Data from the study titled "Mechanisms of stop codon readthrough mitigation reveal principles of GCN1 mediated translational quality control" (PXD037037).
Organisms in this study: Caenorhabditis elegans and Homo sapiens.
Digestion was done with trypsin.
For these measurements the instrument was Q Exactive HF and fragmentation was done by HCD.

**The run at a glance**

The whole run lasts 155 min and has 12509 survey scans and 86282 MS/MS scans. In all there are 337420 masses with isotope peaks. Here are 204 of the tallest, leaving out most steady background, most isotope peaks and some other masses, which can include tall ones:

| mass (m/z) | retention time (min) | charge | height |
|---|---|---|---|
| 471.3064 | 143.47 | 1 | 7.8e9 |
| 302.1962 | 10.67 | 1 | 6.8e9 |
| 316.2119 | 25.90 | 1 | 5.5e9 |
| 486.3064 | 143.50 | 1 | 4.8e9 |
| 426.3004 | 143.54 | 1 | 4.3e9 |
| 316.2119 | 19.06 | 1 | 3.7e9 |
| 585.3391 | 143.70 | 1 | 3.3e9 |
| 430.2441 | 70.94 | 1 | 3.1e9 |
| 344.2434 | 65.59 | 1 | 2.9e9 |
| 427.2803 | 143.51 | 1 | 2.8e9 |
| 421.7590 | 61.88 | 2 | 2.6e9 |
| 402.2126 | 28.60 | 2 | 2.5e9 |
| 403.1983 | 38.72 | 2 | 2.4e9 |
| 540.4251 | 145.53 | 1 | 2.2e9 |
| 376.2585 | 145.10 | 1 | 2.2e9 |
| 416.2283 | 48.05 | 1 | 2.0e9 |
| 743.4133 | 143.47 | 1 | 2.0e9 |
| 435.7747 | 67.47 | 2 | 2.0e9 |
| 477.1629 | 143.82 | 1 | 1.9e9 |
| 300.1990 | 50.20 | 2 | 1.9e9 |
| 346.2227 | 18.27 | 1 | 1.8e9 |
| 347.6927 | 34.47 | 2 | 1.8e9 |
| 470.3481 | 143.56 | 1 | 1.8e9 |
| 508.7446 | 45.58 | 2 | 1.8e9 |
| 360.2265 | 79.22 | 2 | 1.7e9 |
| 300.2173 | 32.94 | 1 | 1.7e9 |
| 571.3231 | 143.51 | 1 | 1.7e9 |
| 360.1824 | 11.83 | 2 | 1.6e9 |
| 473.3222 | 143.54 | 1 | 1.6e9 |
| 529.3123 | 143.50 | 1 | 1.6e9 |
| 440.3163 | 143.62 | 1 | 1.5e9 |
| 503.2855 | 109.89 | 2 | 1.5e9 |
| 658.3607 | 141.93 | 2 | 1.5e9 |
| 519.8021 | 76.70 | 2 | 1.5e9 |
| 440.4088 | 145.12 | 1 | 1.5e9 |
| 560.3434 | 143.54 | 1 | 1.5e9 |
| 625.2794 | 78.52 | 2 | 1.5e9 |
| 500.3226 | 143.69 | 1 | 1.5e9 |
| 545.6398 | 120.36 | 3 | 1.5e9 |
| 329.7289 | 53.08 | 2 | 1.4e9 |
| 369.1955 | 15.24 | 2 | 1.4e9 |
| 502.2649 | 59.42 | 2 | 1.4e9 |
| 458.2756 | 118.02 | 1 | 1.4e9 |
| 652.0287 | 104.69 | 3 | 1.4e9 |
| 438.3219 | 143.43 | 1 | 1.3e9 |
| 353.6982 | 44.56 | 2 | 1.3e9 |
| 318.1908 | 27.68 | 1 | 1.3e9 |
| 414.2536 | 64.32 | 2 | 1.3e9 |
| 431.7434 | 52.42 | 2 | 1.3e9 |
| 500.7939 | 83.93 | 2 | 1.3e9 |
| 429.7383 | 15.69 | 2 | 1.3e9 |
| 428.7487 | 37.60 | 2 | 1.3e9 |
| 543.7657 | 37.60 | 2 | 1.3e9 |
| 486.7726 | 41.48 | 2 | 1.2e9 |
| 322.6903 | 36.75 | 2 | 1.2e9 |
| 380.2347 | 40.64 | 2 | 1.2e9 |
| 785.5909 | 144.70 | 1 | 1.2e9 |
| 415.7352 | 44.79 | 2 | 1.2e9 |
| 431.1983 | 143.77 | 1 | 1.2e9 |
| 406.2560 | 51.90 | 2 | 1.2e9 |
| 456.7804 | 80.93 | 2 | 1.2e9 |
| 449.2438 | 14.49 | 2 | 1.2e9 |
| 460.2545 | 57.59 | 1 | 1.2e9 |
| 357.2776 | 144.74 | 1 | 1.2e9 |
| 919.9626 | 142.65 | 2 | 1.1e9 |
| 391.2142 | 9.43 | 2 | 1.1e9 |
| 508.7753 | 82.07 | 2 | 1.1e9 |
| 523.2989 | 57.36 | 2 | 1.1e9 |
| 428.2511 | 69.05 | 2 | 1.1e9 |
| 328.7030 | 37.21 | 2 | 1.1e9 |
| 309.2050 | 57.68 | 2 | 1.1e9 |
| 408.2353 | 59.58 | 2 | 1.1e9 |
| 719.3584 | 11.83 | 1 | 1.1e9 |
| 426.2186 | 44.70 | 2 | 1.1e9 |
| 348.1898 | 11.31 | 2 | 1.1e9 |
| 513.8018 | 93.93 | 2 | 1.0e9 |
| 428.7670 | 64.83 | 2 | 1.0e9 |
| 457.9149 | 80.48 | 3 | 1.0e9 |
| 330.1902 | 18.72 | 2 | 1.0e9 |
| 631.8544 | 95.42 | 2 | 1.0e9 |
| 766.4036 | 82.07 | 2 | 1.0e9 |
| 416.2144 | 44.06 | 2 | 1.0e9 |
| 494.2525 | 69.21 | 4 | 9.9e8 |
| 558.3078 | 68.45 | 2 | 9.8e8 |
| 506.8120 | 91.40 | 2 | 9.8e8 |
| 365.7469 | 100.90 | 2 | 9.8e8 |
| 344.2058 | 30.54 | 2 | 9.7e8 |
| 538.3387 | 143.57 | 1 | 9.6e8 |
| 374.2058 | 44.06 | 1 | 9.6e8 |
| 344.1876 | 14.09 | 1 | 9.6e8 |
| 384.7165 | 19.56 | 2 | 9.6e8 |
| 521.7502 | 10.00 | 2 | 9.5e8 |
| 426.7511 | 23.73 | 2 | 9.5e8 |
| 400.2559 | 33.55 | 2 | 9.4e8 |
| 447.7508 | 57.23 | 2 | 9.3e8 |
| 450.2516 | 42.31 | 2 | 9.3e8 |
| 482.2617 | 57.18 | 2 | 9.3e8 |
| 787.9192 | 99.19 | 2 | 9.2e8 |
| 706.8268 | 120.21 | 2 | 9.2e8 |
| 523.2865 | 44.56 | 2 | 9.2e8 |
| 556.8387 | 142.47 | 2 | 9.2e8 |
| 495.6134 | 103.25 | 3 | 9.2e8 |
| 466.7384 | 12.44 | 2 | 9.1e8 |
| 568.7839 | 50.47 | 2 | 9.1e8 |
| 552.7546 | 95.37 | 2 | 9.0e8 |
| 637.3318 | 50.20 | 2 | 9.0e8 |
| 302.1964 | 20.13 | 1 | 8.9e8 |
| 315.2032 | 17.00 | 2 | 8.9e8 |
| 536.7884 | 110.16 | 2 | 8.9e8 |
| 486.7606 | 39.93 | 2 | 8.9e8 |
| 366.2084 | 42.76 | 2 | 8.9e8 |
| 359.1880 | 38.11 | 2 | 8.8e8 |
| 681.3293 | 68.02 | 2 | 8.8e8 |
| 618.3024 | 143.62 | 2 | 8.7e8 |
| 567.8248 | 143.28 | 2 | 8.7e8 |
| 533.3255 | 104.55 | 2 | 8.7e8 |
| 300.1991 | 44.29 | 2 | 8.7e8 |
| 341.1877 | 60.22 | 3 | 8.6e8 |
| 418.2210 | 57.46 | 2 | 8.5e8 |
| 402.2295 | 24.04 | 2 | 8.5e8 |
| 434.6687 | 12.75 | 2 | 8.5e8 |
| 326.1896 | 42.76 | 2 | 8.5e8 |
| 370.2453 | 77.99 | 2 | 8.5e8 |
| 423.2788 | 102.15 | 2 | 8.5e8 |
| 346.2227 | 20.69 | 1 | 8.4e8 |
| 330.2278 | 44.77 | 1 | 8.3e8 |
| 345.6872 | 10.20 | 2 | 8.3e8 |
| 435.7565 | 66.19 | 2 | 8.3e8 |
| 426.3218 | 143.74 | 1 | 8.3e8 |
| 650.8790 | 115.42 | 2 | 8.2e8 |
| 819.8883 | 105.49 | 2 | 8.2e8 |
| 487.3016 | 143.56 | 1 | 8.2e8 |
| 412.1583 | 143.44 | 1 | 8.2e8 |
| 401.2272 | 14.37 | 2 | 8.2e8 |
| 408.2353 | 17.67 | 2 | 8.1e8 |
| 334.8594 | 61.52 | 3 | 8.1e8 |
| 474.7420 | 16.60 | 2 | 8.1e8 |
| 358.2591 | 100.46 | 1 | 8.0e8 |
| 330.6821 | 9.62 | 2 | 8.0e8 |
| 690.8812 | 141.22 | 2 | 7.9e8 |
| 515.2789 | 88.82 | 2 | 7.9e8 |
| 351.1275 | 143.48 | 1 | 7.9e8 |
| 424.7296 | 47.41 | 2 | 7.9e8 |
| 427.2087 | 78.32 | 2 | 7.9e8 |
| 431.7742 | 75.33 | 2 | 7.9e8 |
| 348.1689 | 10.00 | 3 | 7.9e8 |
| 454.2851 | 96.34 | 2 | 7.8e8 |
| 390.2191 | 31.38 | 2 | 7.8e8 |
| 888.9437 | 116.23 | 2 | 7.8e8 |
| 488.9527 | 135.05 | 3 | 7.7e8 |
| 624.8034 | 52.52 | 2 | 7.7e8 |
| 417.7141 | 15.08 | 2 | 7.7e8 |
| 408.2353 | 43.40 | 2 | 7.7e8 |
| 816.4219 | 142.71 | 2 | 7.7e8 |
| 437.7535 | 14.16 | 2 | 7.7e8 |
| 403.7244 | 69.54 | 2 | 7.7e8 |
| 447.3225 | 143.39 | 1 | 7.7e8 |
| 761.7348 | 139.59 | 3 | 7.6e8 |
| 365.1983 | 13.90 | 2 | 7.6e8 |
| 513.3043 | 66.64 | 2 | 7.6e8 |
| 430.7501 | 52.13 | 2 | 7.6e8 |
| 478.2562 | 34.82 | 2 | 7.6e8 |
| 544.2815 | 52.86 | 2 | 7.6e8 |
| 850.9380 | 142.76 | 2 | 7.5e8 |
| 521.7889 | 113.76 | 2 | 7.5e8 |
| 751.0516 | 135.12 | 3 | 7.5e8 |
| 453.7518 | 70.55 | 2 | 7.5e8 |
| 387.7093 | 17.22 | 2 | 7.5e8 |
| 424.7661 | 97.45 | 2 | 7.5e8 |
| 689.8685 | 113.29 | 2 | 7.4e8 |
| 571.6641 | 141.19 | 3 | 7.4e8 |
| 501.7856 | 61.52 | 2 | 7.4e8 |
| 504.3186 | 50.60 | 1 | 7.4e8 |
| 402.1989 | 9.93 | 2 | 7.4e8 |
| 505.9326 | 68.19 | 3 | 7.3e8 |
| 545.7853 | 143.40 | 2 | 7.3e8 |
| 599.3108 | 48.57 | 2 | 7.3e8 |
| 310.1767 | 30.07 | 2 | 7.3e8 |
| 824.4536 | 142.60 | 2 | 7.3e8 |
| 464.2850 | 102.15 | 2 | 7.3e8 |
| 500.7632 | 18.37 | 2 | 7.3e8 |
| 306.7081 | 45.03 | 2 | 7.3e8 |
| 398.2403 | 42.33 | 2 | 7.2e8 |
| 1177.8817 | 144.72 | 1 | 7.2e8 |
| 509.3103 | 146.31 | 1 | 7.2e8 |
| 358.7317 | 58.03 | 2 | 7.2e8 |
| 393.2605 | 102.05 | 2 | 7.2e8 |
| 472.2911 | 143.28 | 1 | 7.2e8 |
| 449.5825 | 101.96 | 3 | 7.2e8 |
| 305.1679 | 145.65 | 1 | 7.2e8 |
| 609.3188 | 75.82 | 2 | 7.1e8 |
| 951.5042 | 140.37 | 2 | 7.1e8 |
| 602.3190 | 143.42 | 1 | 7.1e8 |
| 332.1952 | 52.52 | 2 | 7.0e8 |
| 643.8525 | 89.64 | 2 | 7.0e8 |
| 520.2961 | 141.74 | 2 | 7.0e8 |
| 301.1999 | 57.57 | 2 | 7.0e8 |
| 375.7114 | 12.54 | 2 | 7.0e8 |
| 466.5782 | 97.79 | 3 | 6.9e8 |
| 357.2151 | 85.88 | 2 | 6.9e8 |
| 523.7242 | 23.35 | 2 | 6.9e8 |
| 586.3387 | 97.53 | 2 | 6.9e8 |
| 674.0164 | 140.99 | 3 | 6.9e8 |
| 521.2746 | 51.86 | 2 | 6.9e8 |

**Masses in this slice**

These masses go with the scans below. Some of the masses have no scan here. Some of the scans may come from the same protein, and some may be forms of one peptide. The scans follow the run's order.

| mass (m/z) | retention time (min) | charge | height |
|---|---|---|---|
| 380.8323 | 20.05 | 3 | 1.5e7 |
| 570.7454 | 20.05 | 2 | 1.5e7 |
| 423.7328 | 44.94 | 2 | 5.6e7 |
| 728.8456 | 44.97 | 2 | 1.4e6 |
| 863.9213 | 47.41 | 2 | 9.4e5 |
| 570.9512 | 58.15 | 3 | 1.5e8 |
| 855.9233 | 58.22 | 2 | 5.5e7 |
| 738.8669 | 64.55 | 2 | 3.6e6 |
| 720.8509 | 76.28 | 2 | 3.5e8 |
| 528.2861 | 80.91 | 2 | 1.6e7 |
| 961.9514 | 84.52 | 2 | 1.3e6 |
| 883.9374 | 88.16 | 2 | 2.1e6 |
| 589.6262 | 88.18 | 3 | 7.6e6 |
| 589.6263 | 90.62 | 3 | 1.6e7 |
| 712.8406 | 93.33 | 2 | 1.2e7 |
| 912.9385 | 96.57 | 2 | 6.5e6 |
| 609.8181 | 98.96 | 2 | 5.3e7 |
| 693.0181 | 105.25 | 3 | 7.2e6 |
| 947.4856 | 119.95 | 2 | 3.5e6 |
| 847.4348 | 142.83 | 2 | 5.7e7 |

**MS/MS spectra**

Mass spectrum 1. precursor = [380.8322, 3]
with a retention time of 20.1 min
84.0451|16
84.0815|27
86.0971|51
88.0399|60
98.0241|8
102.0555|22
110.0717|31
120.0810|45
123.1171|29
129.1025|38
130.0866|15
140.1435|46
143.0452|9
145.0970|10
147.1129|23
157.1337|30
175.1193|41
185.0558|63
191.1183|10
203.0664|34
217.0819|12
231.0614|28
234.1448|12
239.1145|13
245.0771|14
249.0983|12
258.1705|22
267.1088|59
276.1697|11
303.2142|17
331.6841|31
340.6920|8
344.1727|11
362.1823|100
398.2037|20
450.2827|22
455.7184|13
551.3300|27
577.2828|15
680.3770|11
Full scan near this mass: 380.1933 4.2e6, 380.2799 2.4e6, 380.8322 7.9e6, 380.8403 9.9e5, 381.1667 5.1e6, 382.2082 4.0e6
Top candidate: DDDDETFKR [confident, 99%]
From: PERMeable eggshell (perm-4, O44144)
Fragment annotation: 88.0399: a1; 120.0810: imm(F); 175.1193: y1; 203.0664: a2; 331.6841: y5-H2O++; 231.0614: b2; 84.0815: imm(K-NH3); 551.3300: y4; 102.0555: imm(E); 450.2827: y3; 398.2037: y6++; 303.2142: y2; 84.0451: imm(E-H2O); 455.7184: y7++; 680.3770: y5; 276.1697: y4++; 340.6920: y5++

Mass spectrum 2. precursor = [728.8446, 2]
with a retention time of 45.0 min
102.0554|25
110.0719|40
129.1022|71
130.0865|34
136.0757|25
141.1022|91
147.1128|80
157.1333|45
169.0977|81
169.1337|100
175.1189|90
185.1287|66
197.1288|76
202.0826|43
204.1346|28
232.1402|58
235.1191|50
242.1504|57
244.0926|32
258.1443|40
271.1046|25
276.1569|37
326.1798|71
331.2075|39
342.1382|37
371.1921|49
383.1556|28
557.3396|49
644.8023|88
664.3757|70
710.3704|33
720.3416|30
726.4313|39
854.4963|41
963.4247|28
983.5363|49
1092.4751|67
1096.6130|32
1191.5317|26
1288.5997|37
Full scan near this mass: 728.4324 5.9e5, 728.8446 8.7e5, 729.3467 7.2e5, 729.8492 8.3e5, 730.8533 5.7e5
Top candidate: PAPVENESEIDEK [confident, 99%]
From: Pre-mRNA-splicing factor 18 (prp-18, O45431)
Fragment annotation: 141.1022: a2; 644.8023: y11++; 169.0977: b2; 147.1128: y1; 129.1022: y1-H2O; 1092.4751: y9; 258.1443: y2-H2O; 1288.5997: y11; 276.1569: y2; 130.0865: y1-NH3; 720.3416: y6; 963.4247: y8; 1191.5317: y10; 102.0554: imm(E)

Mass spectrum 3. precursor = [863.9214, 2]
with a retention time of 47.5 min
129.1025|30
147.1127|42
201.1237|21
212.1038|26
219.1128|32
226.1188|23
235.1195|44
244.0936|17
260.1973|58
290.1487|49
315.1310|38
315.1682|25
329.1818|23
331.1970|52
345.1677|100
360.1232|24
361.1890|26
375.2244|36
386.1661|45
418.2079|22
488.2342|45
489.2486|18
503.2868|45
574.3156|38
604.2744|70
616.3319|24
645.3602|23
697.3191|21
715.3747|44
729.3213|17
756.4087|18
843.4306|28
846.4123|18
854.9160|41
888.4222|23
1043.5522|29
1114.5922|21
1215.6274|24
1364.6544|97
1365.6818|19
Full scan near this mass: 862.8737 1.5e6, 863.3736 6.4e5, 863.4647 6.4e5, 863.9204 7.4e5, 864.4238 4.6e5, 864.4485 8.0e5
Top candidate: HPQPYYGGAP(+15.99)SVPANR [unlikely, 20%]; alternatively HPQPYYGGAPSVP(+15.99)ANR [unlikely, 15%]; alternatively something unlisted [likely, 65%]
Too few site-determining ions to place the modification firmly.
From: PERMeable eggshell (perm-4, O44144), if the peptide is right
Fragment annotation under the best match: 345.1677: b3-H2O; 1364.6544: y13; 235.1195: b2; 854.9160: precursor-H2O++; 756.4087: y7

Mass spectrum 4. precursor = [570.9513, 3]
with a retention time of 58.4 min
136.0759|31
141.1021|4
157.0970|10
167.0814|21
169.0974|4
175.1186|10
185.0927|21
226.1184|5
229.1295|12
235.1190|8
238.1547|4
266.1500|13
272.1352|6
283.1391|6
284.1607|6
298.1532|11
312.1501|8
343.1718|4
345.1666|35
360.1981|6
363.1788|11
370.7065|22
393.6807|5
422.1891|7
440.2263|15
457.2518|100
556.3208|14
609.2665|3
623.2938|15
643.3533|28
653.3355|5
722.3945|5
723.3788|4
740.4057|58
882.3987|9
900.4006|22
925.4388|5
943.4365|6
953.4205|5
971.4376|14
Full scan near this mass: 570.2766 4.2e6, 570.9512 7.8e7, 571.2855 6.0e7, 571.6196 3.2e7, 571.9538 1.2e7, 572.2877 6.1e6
Top candidate: HPQPYYGGAPSVPANR [confident, 99%]
From: PERMeable eggshell (perm-4, O44144)
Fragment annotation: 457.2518: y4; 740.4057: y7; 345.1666: b3-H2O; 136.0759: imm(Y); 643.3533: y6; 370.7065: y7++; 900.4006: b8; 167.0814: int(PS-H2O); 185.0927: int(PS); 440.2263: y4-NH3; 623.2938: b5; 556.3208: y5; 971.4376: b9; 266.1500: int(PSV-H2O); 229.1295: y4++; 363.1788: b3; 175.1186: y1; 157.0970: int(PS-CO); 235.1190: b2; 312.1501: b5++; 422.1891: b7++; 360.1981: y3; 284.1607: int(PSV); 272.1352: y2-NH3; 283.1391: int(PAN); 943.4365: a9; 226.1184: int(PQ); 393.6807: b6++; 953.4205: b9-H2O; 722.3945: y7-H2O; 141.1021: int(AP-CO); 169.0974: int(AP); 723.3788: y7-NH3; 343.1718: y3-NH3; 609.2665: int(PYYGGA)

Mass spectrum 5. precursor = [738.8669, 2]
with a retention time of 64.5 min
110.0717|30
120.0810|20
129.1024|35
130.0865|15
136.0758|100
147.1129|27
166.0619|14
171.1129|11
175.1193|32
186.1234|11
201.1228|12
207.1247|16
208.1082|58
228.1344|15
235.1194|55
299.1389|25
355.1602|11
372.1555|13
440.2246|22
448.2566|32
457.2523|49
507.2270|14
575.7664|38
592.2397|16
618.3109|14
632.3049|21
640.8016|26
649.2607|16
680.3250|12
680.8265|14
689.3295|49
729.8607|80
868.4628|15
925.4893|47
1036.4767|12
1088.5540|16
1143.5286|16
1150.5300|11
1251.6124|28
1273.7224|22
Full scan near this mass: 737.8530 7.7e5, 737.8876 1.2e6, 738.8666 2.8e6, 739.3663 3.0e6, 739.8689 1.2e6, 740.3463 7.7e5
Top candidate: QPYYGGAPSVPANR [probable, 90%]
From: PERMeable eggshell (perm-4, O44144)
Fragment annotation: 136.0758: imm(Y); 729.8607: precursor-H2O++; 208.1082: b2-H2O; 457.2523: y4; 925.4893: y10; 175.1193: y1; 1251.6124: y12; 440.2246: y4-NH3; 592.2397: b5-NH3; 649.2607: b6-NH3; 1088.5540: y11; 868.4628: y9; 372.1555: b3-NH3

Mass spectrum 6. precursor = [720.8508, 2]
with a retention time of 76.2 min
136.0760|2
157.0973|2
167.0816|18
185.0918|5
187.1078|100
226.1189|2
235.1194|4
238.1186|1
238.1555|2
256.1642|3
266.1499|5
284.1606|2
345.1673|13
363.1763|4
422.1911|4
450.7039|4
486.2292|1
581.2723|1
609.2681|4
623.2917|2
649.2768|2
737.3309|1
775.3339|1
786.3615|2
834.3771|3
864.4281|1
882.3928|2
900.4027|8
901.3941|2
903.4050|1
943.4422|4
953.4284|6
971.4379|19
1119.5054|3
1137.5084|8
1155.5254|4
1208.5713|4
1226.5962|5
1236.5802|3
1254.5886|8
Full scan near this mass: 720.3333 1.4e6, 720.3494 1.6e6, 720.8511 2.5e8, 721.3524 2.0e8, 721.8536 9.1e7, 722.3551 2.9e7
Against scan 4, this peptide measures about 270.15 Da lighter. Shared peaks include scan 4's b2, b3, b5, b7++, b8 and b9. Moved by the same mass: scan 4's y4 to 187.1078 (y2 here).
Top candidate: HPQPYYGGAPSVPA [confident, 99%]
From: PERMeable eggshell (perm-4, O44144)
Fragment annotation: 187.1078: y2; 971.4379: b9; 167.0816: int(PS-H2O); 345.1673: b3-H2O; 1137.5084: b11-H2O; 900.4027: b8; 1254.5886: b12; 953.4284: b9-H2O; 1226.5962: a12; 266.1499: int(PSV-H2O); 185.0918: int(PS); 422.1911: b7++; 609.2681: int(PYYGGA); 1155.5254: b11; 363.1763: b3; 450.7039: b8++; 943.4422: a9; 235.1194: b2; 1236.5802: b12-H2O; 623.2917: b5; 226.1189: int(PQ); 157.0973: int(PS-CO); 136.0760: imm(Y); 786.3615: b6; 882.3928: b8-H2O; 284.1606: int(PSV); 486.2292: b9++

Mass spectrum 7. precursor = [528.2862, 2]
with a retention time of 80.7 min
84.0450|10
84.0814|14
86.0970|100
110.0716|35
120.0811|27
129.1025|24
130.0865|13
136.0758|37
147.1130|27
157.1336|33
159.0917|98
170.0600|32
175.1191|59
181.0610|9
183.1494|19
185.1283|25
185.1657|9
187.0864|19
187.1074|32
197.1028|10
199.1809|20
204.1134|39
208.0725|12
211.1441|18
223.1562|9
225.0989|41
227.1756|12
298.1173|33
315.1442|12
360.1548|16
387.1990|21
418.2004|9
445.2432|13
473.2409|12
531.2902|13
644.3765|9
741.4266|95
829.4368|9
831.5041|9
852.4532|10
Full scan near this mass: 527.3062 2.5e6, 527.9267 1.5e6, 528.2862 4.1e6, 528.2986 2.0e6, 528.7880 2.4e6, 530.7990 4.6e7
Top candidate: WQPLIQDR [confident, 99%]
From: PERMeable eggshell (perm-4, O44144)
Fragment annotation: 86.0970: imm(L/I); 159.0917: imm(W); 741.4266: y6; 175.1191: y1; 298.1173: b2-NH3; 199.1809: int(LI-CO); 183.1494: int(PL-CO); 211.1441: int(PL); 531.2902: y4; 227.1756: int(LI); 315.1442: b2; 852.4532: y7-NH3; 84.0450: imm(Q-NH3); 644.3765: y5; 418.2004: y3

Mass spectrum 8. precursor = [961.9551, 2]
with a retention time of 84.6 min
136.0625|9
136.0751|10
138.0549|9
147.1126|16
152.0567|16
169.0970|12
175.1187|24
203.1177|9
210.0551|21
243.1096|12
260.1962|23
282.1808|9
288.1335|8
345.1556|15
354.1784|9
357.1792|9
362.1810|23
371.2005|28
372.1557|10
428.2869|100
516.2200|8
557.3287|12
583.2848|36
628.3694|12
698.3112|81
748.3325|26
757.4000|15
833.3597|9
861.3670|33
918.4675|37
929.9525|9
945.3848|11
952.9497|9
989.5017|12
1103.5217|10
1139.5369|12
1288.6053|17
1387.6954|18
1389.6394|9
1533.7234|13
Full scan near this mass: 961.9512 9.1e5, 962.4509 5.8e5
Top candidate: GAGGFGSTGQNTMEAEPALK [confident, 99%]
From: dUTP diphosphatase (dut-1, G5EET2)
Fragment annotation: 428.2869: y4; 260.1962: y2; 1288.6053: y12; 147.1126: y1; 757.4000: y7; 1533.7234: y15; 989.5017: y9; 243.1096: b4; 628.3694: y6; 557.3287: y5; 1103.5217: y10; 282.1808: int(PAL); 952.9497: precursor-H2O++; 516.2200: b7-H2O

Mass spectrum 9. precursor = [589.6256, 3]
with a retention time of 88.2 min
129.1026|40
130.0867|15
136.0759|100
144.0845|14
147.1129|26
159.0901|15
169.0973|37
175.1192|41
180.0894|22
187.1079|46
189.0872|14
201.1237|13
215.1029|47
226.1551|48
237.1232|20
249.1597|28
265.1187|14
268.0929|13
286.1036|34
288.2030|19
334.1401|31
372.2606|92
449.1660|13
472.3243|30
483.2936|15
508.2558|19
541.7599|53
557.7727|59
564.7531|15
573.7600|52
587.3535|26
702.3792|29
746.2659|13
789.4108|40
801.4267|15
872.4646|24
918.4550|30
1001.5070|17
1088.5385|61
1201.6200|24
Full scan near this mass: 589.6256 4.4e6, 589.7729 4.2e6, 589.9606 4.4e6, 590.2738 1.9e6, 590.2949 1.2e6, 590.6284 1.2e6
Top candidate: VDSTYLSEANWEPKK [confident, 99%]
From: PERMeable eggshell (perm-4, O44144)
Fragment annotation: 136.0759: imm(Y); 372.2606: y3; 1088.5385: y9; 215.1029: b2; 187.1079: a2; 129.1026: y1-H2O; 147.1129: y1; 1201.6200: y10; 872.4646: y7; 1001.5070: y8; 801.4267: y6; 130.0867: y1-NH3; 483.2936: y4-H2O; 159.0901: imm(W)

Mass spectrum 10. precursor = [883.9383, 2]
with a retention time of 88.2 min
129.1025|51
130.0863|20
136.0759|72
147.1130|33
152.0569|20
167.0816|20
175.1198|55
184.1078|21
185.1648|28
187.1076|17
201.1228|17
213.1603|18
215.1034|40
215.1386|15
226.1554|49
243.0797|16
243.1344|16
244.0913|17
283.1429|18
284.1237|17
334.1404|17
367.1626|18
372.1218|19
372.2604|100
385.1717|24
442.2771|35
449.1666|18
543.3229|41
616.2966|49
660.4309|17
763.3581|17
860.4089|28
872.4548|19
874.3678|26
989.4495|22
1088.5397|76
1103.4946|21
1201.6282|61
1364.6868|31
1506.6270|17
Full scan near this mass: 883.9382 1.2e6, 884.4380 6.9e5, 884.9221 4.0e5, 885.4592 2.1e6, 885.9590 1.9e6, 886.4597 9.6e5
Same neutral mass as scan 9, in a different charge state and at about the same time. The peaks in common include that scan's b2, y1, y3, y7, y9 and y10.
Top candidate: VDSTYLSEANWEPKK [confident, 99%]
From: PERMeable eggshell (perm-4, O44144)
Fragment annotation: 372.2604: y3; 1088.5397: y9; 136.0759: imm(Y); 1201.6282: y10; 129.1025: y1-H2O; 226.1554: int(PK); 215.1034: b2; 147.1130: y1; 1364.6868: y11; 385.1717: b4-H2O; 130.0863: y1-NH3; 872.4548: y7; 284.1237: b3-H2O; 187.1076: a2; 201.1228: int(LS)

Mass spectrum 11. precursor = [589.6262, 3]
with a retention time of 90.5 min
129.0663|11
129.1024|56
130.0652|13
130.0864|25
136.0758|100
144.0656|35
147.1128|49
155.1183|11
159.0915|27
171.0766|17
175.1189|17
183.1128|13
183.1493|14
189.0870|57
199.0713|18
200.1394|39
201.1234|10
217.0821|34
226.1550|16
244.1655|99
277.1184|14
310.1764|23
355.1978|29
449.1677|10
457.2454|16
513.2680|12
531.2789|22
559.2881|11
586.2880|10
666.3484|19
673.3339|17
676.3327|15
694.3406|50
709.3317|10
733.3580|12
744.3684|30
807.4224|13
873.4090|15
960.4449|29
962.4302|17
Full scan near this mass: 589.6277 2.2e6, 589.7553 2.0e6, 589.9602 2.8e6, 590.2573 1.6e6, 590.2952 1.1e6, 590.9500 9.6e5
Top candidate: KVDSTYLSEANWEPK [confident, 99%]
From: PERMeable eggshell (perm-4, O44144)
Fragment annotation: 136.0758: imm(Y); 244.1655: y2; 189.0870: int(ST); 129.1024: y1-H2O; 694.3406: b6; 147.1128: y1; 217.0821: int(SE); 744.3684: y6; 960.4449: y8; 355.1978: y3-H2O; 159.0915: imm(W); 130.0864: y1-NH3; 531.2789: b5; 666.3484: a6; 199.0713: int(SE-H2O); 673.3339: y5; 171.0766: int(ST-H2O); 226.1550: y2-H2O; 676.3327: b6-H2O; 873.4090: y7; 183.1128: int(LS-H2O); 807.4224: b7; 513.2680: b5-H2O; 559.2881: y4; 201.1234: int(LS)

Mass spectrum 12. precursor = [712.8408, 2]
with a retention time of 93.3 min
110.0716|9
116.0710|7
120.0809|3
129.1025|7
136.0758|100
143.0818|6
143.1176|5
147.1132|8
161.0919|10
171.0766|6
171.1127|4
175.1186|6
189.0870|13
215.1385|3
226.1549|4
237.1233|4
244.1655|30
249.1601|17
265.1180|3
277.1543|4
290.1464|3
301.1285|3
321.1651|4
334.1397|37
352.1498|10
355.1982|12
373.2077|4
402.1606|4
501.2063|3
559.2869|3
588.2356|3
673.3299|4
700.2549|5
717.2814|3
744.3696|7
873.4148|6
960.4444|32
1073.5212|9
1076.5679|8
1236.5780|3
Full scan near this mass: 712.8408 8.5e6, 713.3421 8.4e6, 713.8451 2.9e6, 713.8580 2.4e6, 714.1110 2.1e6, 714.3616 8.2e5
Against scan 11, this peptide measures about 342.19 Da lighter. Shared peaks include that scan's y1, y2, y4, y5, y6, y7 and y8. Shifted by that mass: scan 11's b5 to 189.0870 (b2 here), b6 to 352.1498 (b3 here).
Top candidate: STYLSEANWEPK [confident, 99%]
From: PERMeable eggshell (perm-4, O44144)
Fragment annotation: 136.0758: imm(Y); 334.1397: b3-H2O; 960.4444: y8; 244.1655: y2; 249.1601: int(YL-CO); 189.0870: b2; 355.1982: y3-H2O; 352.1498: b3; 161.0919: a2; 1073.5212: y9; 147.1132: y1; 129.1025: y1-H2O; 744.3696: y6; 171.0766: b2-H2O; 873.4148: y7; 277.1543: int(YL); 237.1233: int(TY-CO); 226.1549: y2-H2O; 402.1606: int(SEAN); 373.2077: y3; 673.3299: y5; 265.1180: int(TY); 1236.5780: y10; 301.1285: int(NW); 559.2869: y4; 501.2063: int(EANW)

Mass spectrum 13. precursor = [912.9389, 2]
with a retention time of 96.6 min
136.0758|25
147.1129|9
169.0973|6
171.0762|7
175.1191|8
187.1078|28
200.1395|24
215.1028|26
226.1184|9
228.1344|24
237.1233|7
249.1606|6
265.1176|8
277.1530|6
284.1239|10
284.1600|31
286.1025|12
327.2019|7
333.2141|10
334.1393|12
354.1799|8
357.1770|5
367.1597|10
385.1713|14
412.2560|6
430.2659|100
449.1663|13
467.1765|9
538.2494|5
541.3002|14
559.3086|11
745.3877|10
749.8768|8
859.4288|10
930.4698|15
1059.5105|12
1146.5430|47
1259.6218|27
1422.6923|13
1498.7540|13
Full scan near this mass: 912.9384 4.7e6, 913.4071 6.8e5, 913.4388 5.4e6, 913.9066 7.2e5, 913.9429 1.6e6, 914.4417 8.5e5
Against scan 10, the neutral mass is about 58.00 Da heavier. Shared peaks include scan 10's b2 and y1. Shifted by that mass: scan 10's y3 to 430.2659, y7 to 930.4698, y9 to 1146.5430, y10 to 1259.6218, y11 to 1422.6923.
Top candidate: VDSTYLSEANWEPK(+58.01)K [likely, 75%]; alternatively something unlisted [unlikely, 25%]
From: PERMeable eggshell (perm-4, O44144), if the peptide is right
Fragment annotation: 430.2659: y3; 1146.5430: y9; 284.1600: int(PK(+58.01)); 187.1078: a2; 1259.6218: y10; 215.1028: b2; 136.0758: imm(Y); 930.4698: y7; 385.1713: b4-H2O; 541.3002: y4-H2O; 1422.6923: y11; 1059.5105: y8; 559.3086: y4; 745.3877: y5; 333.2141: y2; 284.1239: b3-H2O; 859.4288: y6; 467.1765: int(DSTY); 147.1129: y1; 265.1176: int(TY); 237.1233: int(TY-CO); 412.2560: y3-H2O; 277.1530: int(YL); 249.1606: int(YL-CO)

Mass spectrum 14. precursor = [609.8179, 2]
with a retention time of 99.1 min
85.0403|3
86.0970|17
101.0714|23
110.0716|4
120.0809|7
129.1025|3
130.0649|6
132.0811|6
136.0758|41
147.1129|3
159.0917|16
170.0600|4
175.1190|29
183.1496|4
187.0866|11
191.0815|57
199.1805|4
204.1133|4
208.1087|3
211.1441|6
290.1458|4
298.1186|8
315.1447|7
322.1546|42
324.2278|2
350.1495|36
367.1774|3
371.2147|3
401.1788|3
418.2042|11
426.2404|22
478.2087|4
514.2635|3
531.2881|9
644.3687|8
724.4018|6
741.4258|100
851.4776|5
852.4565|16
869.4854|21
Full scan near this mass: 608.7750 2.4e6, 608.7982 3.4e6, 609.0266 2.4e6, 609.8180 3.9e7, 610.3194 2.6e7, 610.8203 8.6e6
Compared with scan 7, this peptide measures about 163.06 Da heavier. The peaks in common include scan 7's y1, y3, y4, y5 and y6. Shifted by that mass: scan 7's b2 to 478.2087 (b3 here).
Top candidate: YWQPLIQDR [confident, 99%]
From: PERMeable eggshell (perm-4, O44144)
Fragment annotation: 741.4258: y6; 322.1546: a2; 136.0758: imm(Y); 350.1495: b2; 175.1190: y1; 101.0714: imm(Q); 426.2404: y7-H2O++; 869.4854: y7; 86.0970: imm(L/I); 159.0917: imm(W); 852.4565: y7-NH3; 418.2042: y3; 531.2881: y4; 644.3687: y5; 315.1447: int(WQ); 724.4018: y6-NH3; 211.1441: int(PL); 851.4776: y7-H2O; 290.1458: y2; 478.2087: b3; 183.1496: int(PL-CO); 401.1788: y3-NH3; 371.2147: y6++; 514.2635: y4-NH3; 324.2278: int(PLI)

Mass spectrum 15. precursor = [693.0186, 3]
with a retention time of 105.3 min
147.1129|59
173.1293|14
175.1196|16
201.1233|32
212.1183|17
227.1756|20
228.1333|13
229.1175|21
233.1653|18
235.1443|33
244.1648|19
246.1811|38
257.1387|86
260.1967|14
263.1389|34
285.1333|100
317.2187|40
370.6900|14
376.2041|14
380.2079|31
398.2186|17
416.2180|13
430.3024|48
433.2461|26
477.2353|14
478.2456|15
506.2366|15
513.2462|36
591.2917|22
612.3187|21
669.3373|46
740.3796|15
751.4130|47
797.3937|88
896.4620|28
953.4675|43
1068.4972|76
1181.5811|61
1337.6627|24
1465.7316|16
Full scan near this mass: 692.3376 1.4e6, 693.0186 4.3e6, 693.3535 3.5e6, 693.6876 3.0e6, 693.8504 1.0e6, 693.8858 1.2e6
Top candidate: HFIDVGAGVIDSDYRGEVK [confident, 99%]
From: dUTP diphosphatase (dut-1, G5EET2)
Fragment annotation: 285.1333: b2; 797.3937: b8; 257.1387: a2; 1068.4972: y9; 1181.5811: y10; 147.1129: y1; 751.4130: y6; 669.3373: b6; 953.4675: y8; 246.1811: y2; 513.2462: b4; 201.1233: int(ID-CO); 380.2079: b3-H2O; 896.4620: b9; 1337.6627: y12; 591.2917: y10++; 229.1175: int(ID); 612.3187: b5; 398.2186: b3; 1465.7316: y14; 506.2366: int(YRGE); 740.3796: b7; 370.6900: b7++; 477.2353: y8++; 376.2041: y6++; 228.1333: int(VGA)

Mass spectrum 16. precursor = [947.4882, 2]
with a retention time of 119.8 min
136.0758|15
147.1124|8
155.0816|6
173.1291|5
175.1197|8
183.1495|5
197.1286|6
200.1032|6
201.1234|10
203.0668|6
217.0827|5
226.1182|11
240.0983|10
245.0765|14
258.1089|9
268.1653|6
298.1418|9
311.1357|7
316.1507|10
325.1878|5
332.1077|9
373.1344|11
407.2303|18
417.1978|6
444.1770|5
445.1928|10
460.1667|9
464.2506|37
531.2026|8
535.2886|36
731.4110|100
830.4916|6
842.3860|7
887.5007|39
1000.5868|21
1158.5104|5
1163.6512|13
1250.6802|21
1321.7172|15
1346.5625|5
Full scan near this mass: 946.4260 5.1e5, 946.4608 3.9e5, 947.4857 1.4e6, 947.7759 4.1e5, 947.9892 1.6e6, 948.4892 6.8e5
Top candidate: no peptide assigned

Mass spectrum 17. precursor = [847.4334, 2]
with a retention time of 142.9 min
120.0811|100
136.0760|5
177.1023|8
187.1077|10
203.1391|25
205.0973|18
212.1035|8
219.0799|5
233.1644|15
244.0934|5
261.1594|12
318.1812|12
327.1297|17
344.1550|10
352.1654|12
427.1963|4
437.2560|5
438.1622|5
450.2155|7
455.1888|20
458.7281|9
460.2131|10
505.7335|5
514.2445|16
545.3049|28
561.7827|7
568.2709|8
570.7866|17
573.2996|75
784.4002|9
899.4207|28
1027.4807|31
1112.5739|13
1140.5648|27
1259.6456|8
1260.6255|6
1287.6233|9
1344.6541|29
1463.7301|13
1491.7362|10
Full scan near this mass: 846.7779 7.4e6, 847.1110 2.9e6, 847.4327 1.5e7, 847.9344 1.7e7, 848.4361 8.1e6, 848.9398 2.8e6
Top candidate: RDTSLPNDQLFGFLA [confident, 99%]
From: PERMeable eggshell (perm-4, O44144)
Fragment annotation: 120.0811: imm(F); 573.2996: b5; 1027.4807: b9; 1344.6541: b12; 545.3049: a5; 899.4207: b8; 1140.5648: b10; 203.1391: y2; 455.1888: int(PNDQ); 205.0973: int(FG); 327.1297: int(PND); 570.7866: b10++; 514.2445: b9++; 233.1644: int(LF-CO); 1112.5739: a10; 1463.7301: a13; 352.1654: int(FGF); 261.1594: int(LF); 318.1812: int(LFG); 460.2131: b4; 1491.7362: b13; 1287.6233: b11; 784.4002: b7; 1259.6456: a11; 177.1023: int(FG-CO); 212.1035: int(PN); 568.2709: int(PNDQL); 450.2155: b8++; 561.7827: b10-H2O++; 244.0934: int(DQ); 505.7335: b9-NH3++

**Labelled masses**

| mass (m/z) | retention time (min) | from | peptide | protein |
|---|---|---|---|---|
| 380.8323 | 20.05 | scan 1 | DDDDETFKR | perm-4 |
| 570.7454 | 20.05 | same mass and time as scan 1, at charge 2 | DDDDETFKR | perm-4 |
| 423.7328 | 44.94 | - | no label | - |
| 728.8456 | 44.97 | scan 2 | PAPVENESEIDEK | prp-18 |
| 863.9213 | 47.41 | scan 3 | HPQPYYGGAP(+15.99)SVPANR (only a guess) | perm-4, if the peptide is right |
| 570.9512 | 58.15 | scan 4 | HPQPYYGGAPSVPANR | perm-4 |
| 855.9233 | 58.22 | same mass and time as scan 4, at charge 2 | HPQPYYGGAPSVPANR | perm-4 |
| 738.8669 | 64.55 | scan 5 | QPYYGGAPSVPANR | perm-4 |
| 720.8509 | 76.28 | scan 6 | HPQPYYGGAPSVPA | perm-4 |
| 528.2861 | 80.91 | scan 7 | WQPLIQDR | perm-4 |
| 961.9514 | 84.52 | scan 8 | GAGGFGSTGQNTMEAEPALK | dut-1 |
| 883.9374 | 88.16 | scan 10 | VDSTYLSEANWEPKK | perm-4 |
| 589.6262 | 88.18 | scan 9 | VDSTYLSEANWEPKK | perm-4 |
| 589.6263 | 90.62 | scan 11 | KVDSTYLSEANWEPK | perm-4 |
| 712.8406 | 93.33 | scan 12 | STYLSEANWEPK | perm-4 |
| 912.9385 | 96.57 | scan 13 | VDSTYLSEANWEPK(+58.01)K (uncertain) | perm-4, if the peptide is right |
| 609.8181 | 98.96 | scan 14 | YWQPLIQDR | perm-4 |
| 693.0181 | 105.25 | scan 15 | HFIDVGAGVIDSDYRGEVK | dut-1 |
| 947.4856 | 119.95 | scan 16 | no label | - |
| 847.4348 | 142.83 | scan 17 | RDTSLPNDQLFGFLA | perm-4 |

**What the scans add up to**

- Scans 1, 4, 5, 6, 7, 9, 10, 11, 12, 14 and 17: 10 peptides of PERMeable eggshell (perm-4, O44144). These scans cover residues 61-69, 91-106, 133-147, 151-159 and 188-203 of its 331 residues. Scans 3 and 13 may belong here too.
- Scans 8 and 15: 2 peptides of dUTP diphosphatase (dut-1, G5EET2). These scans cover residues 97-115 and 315-334 of its 491 residues.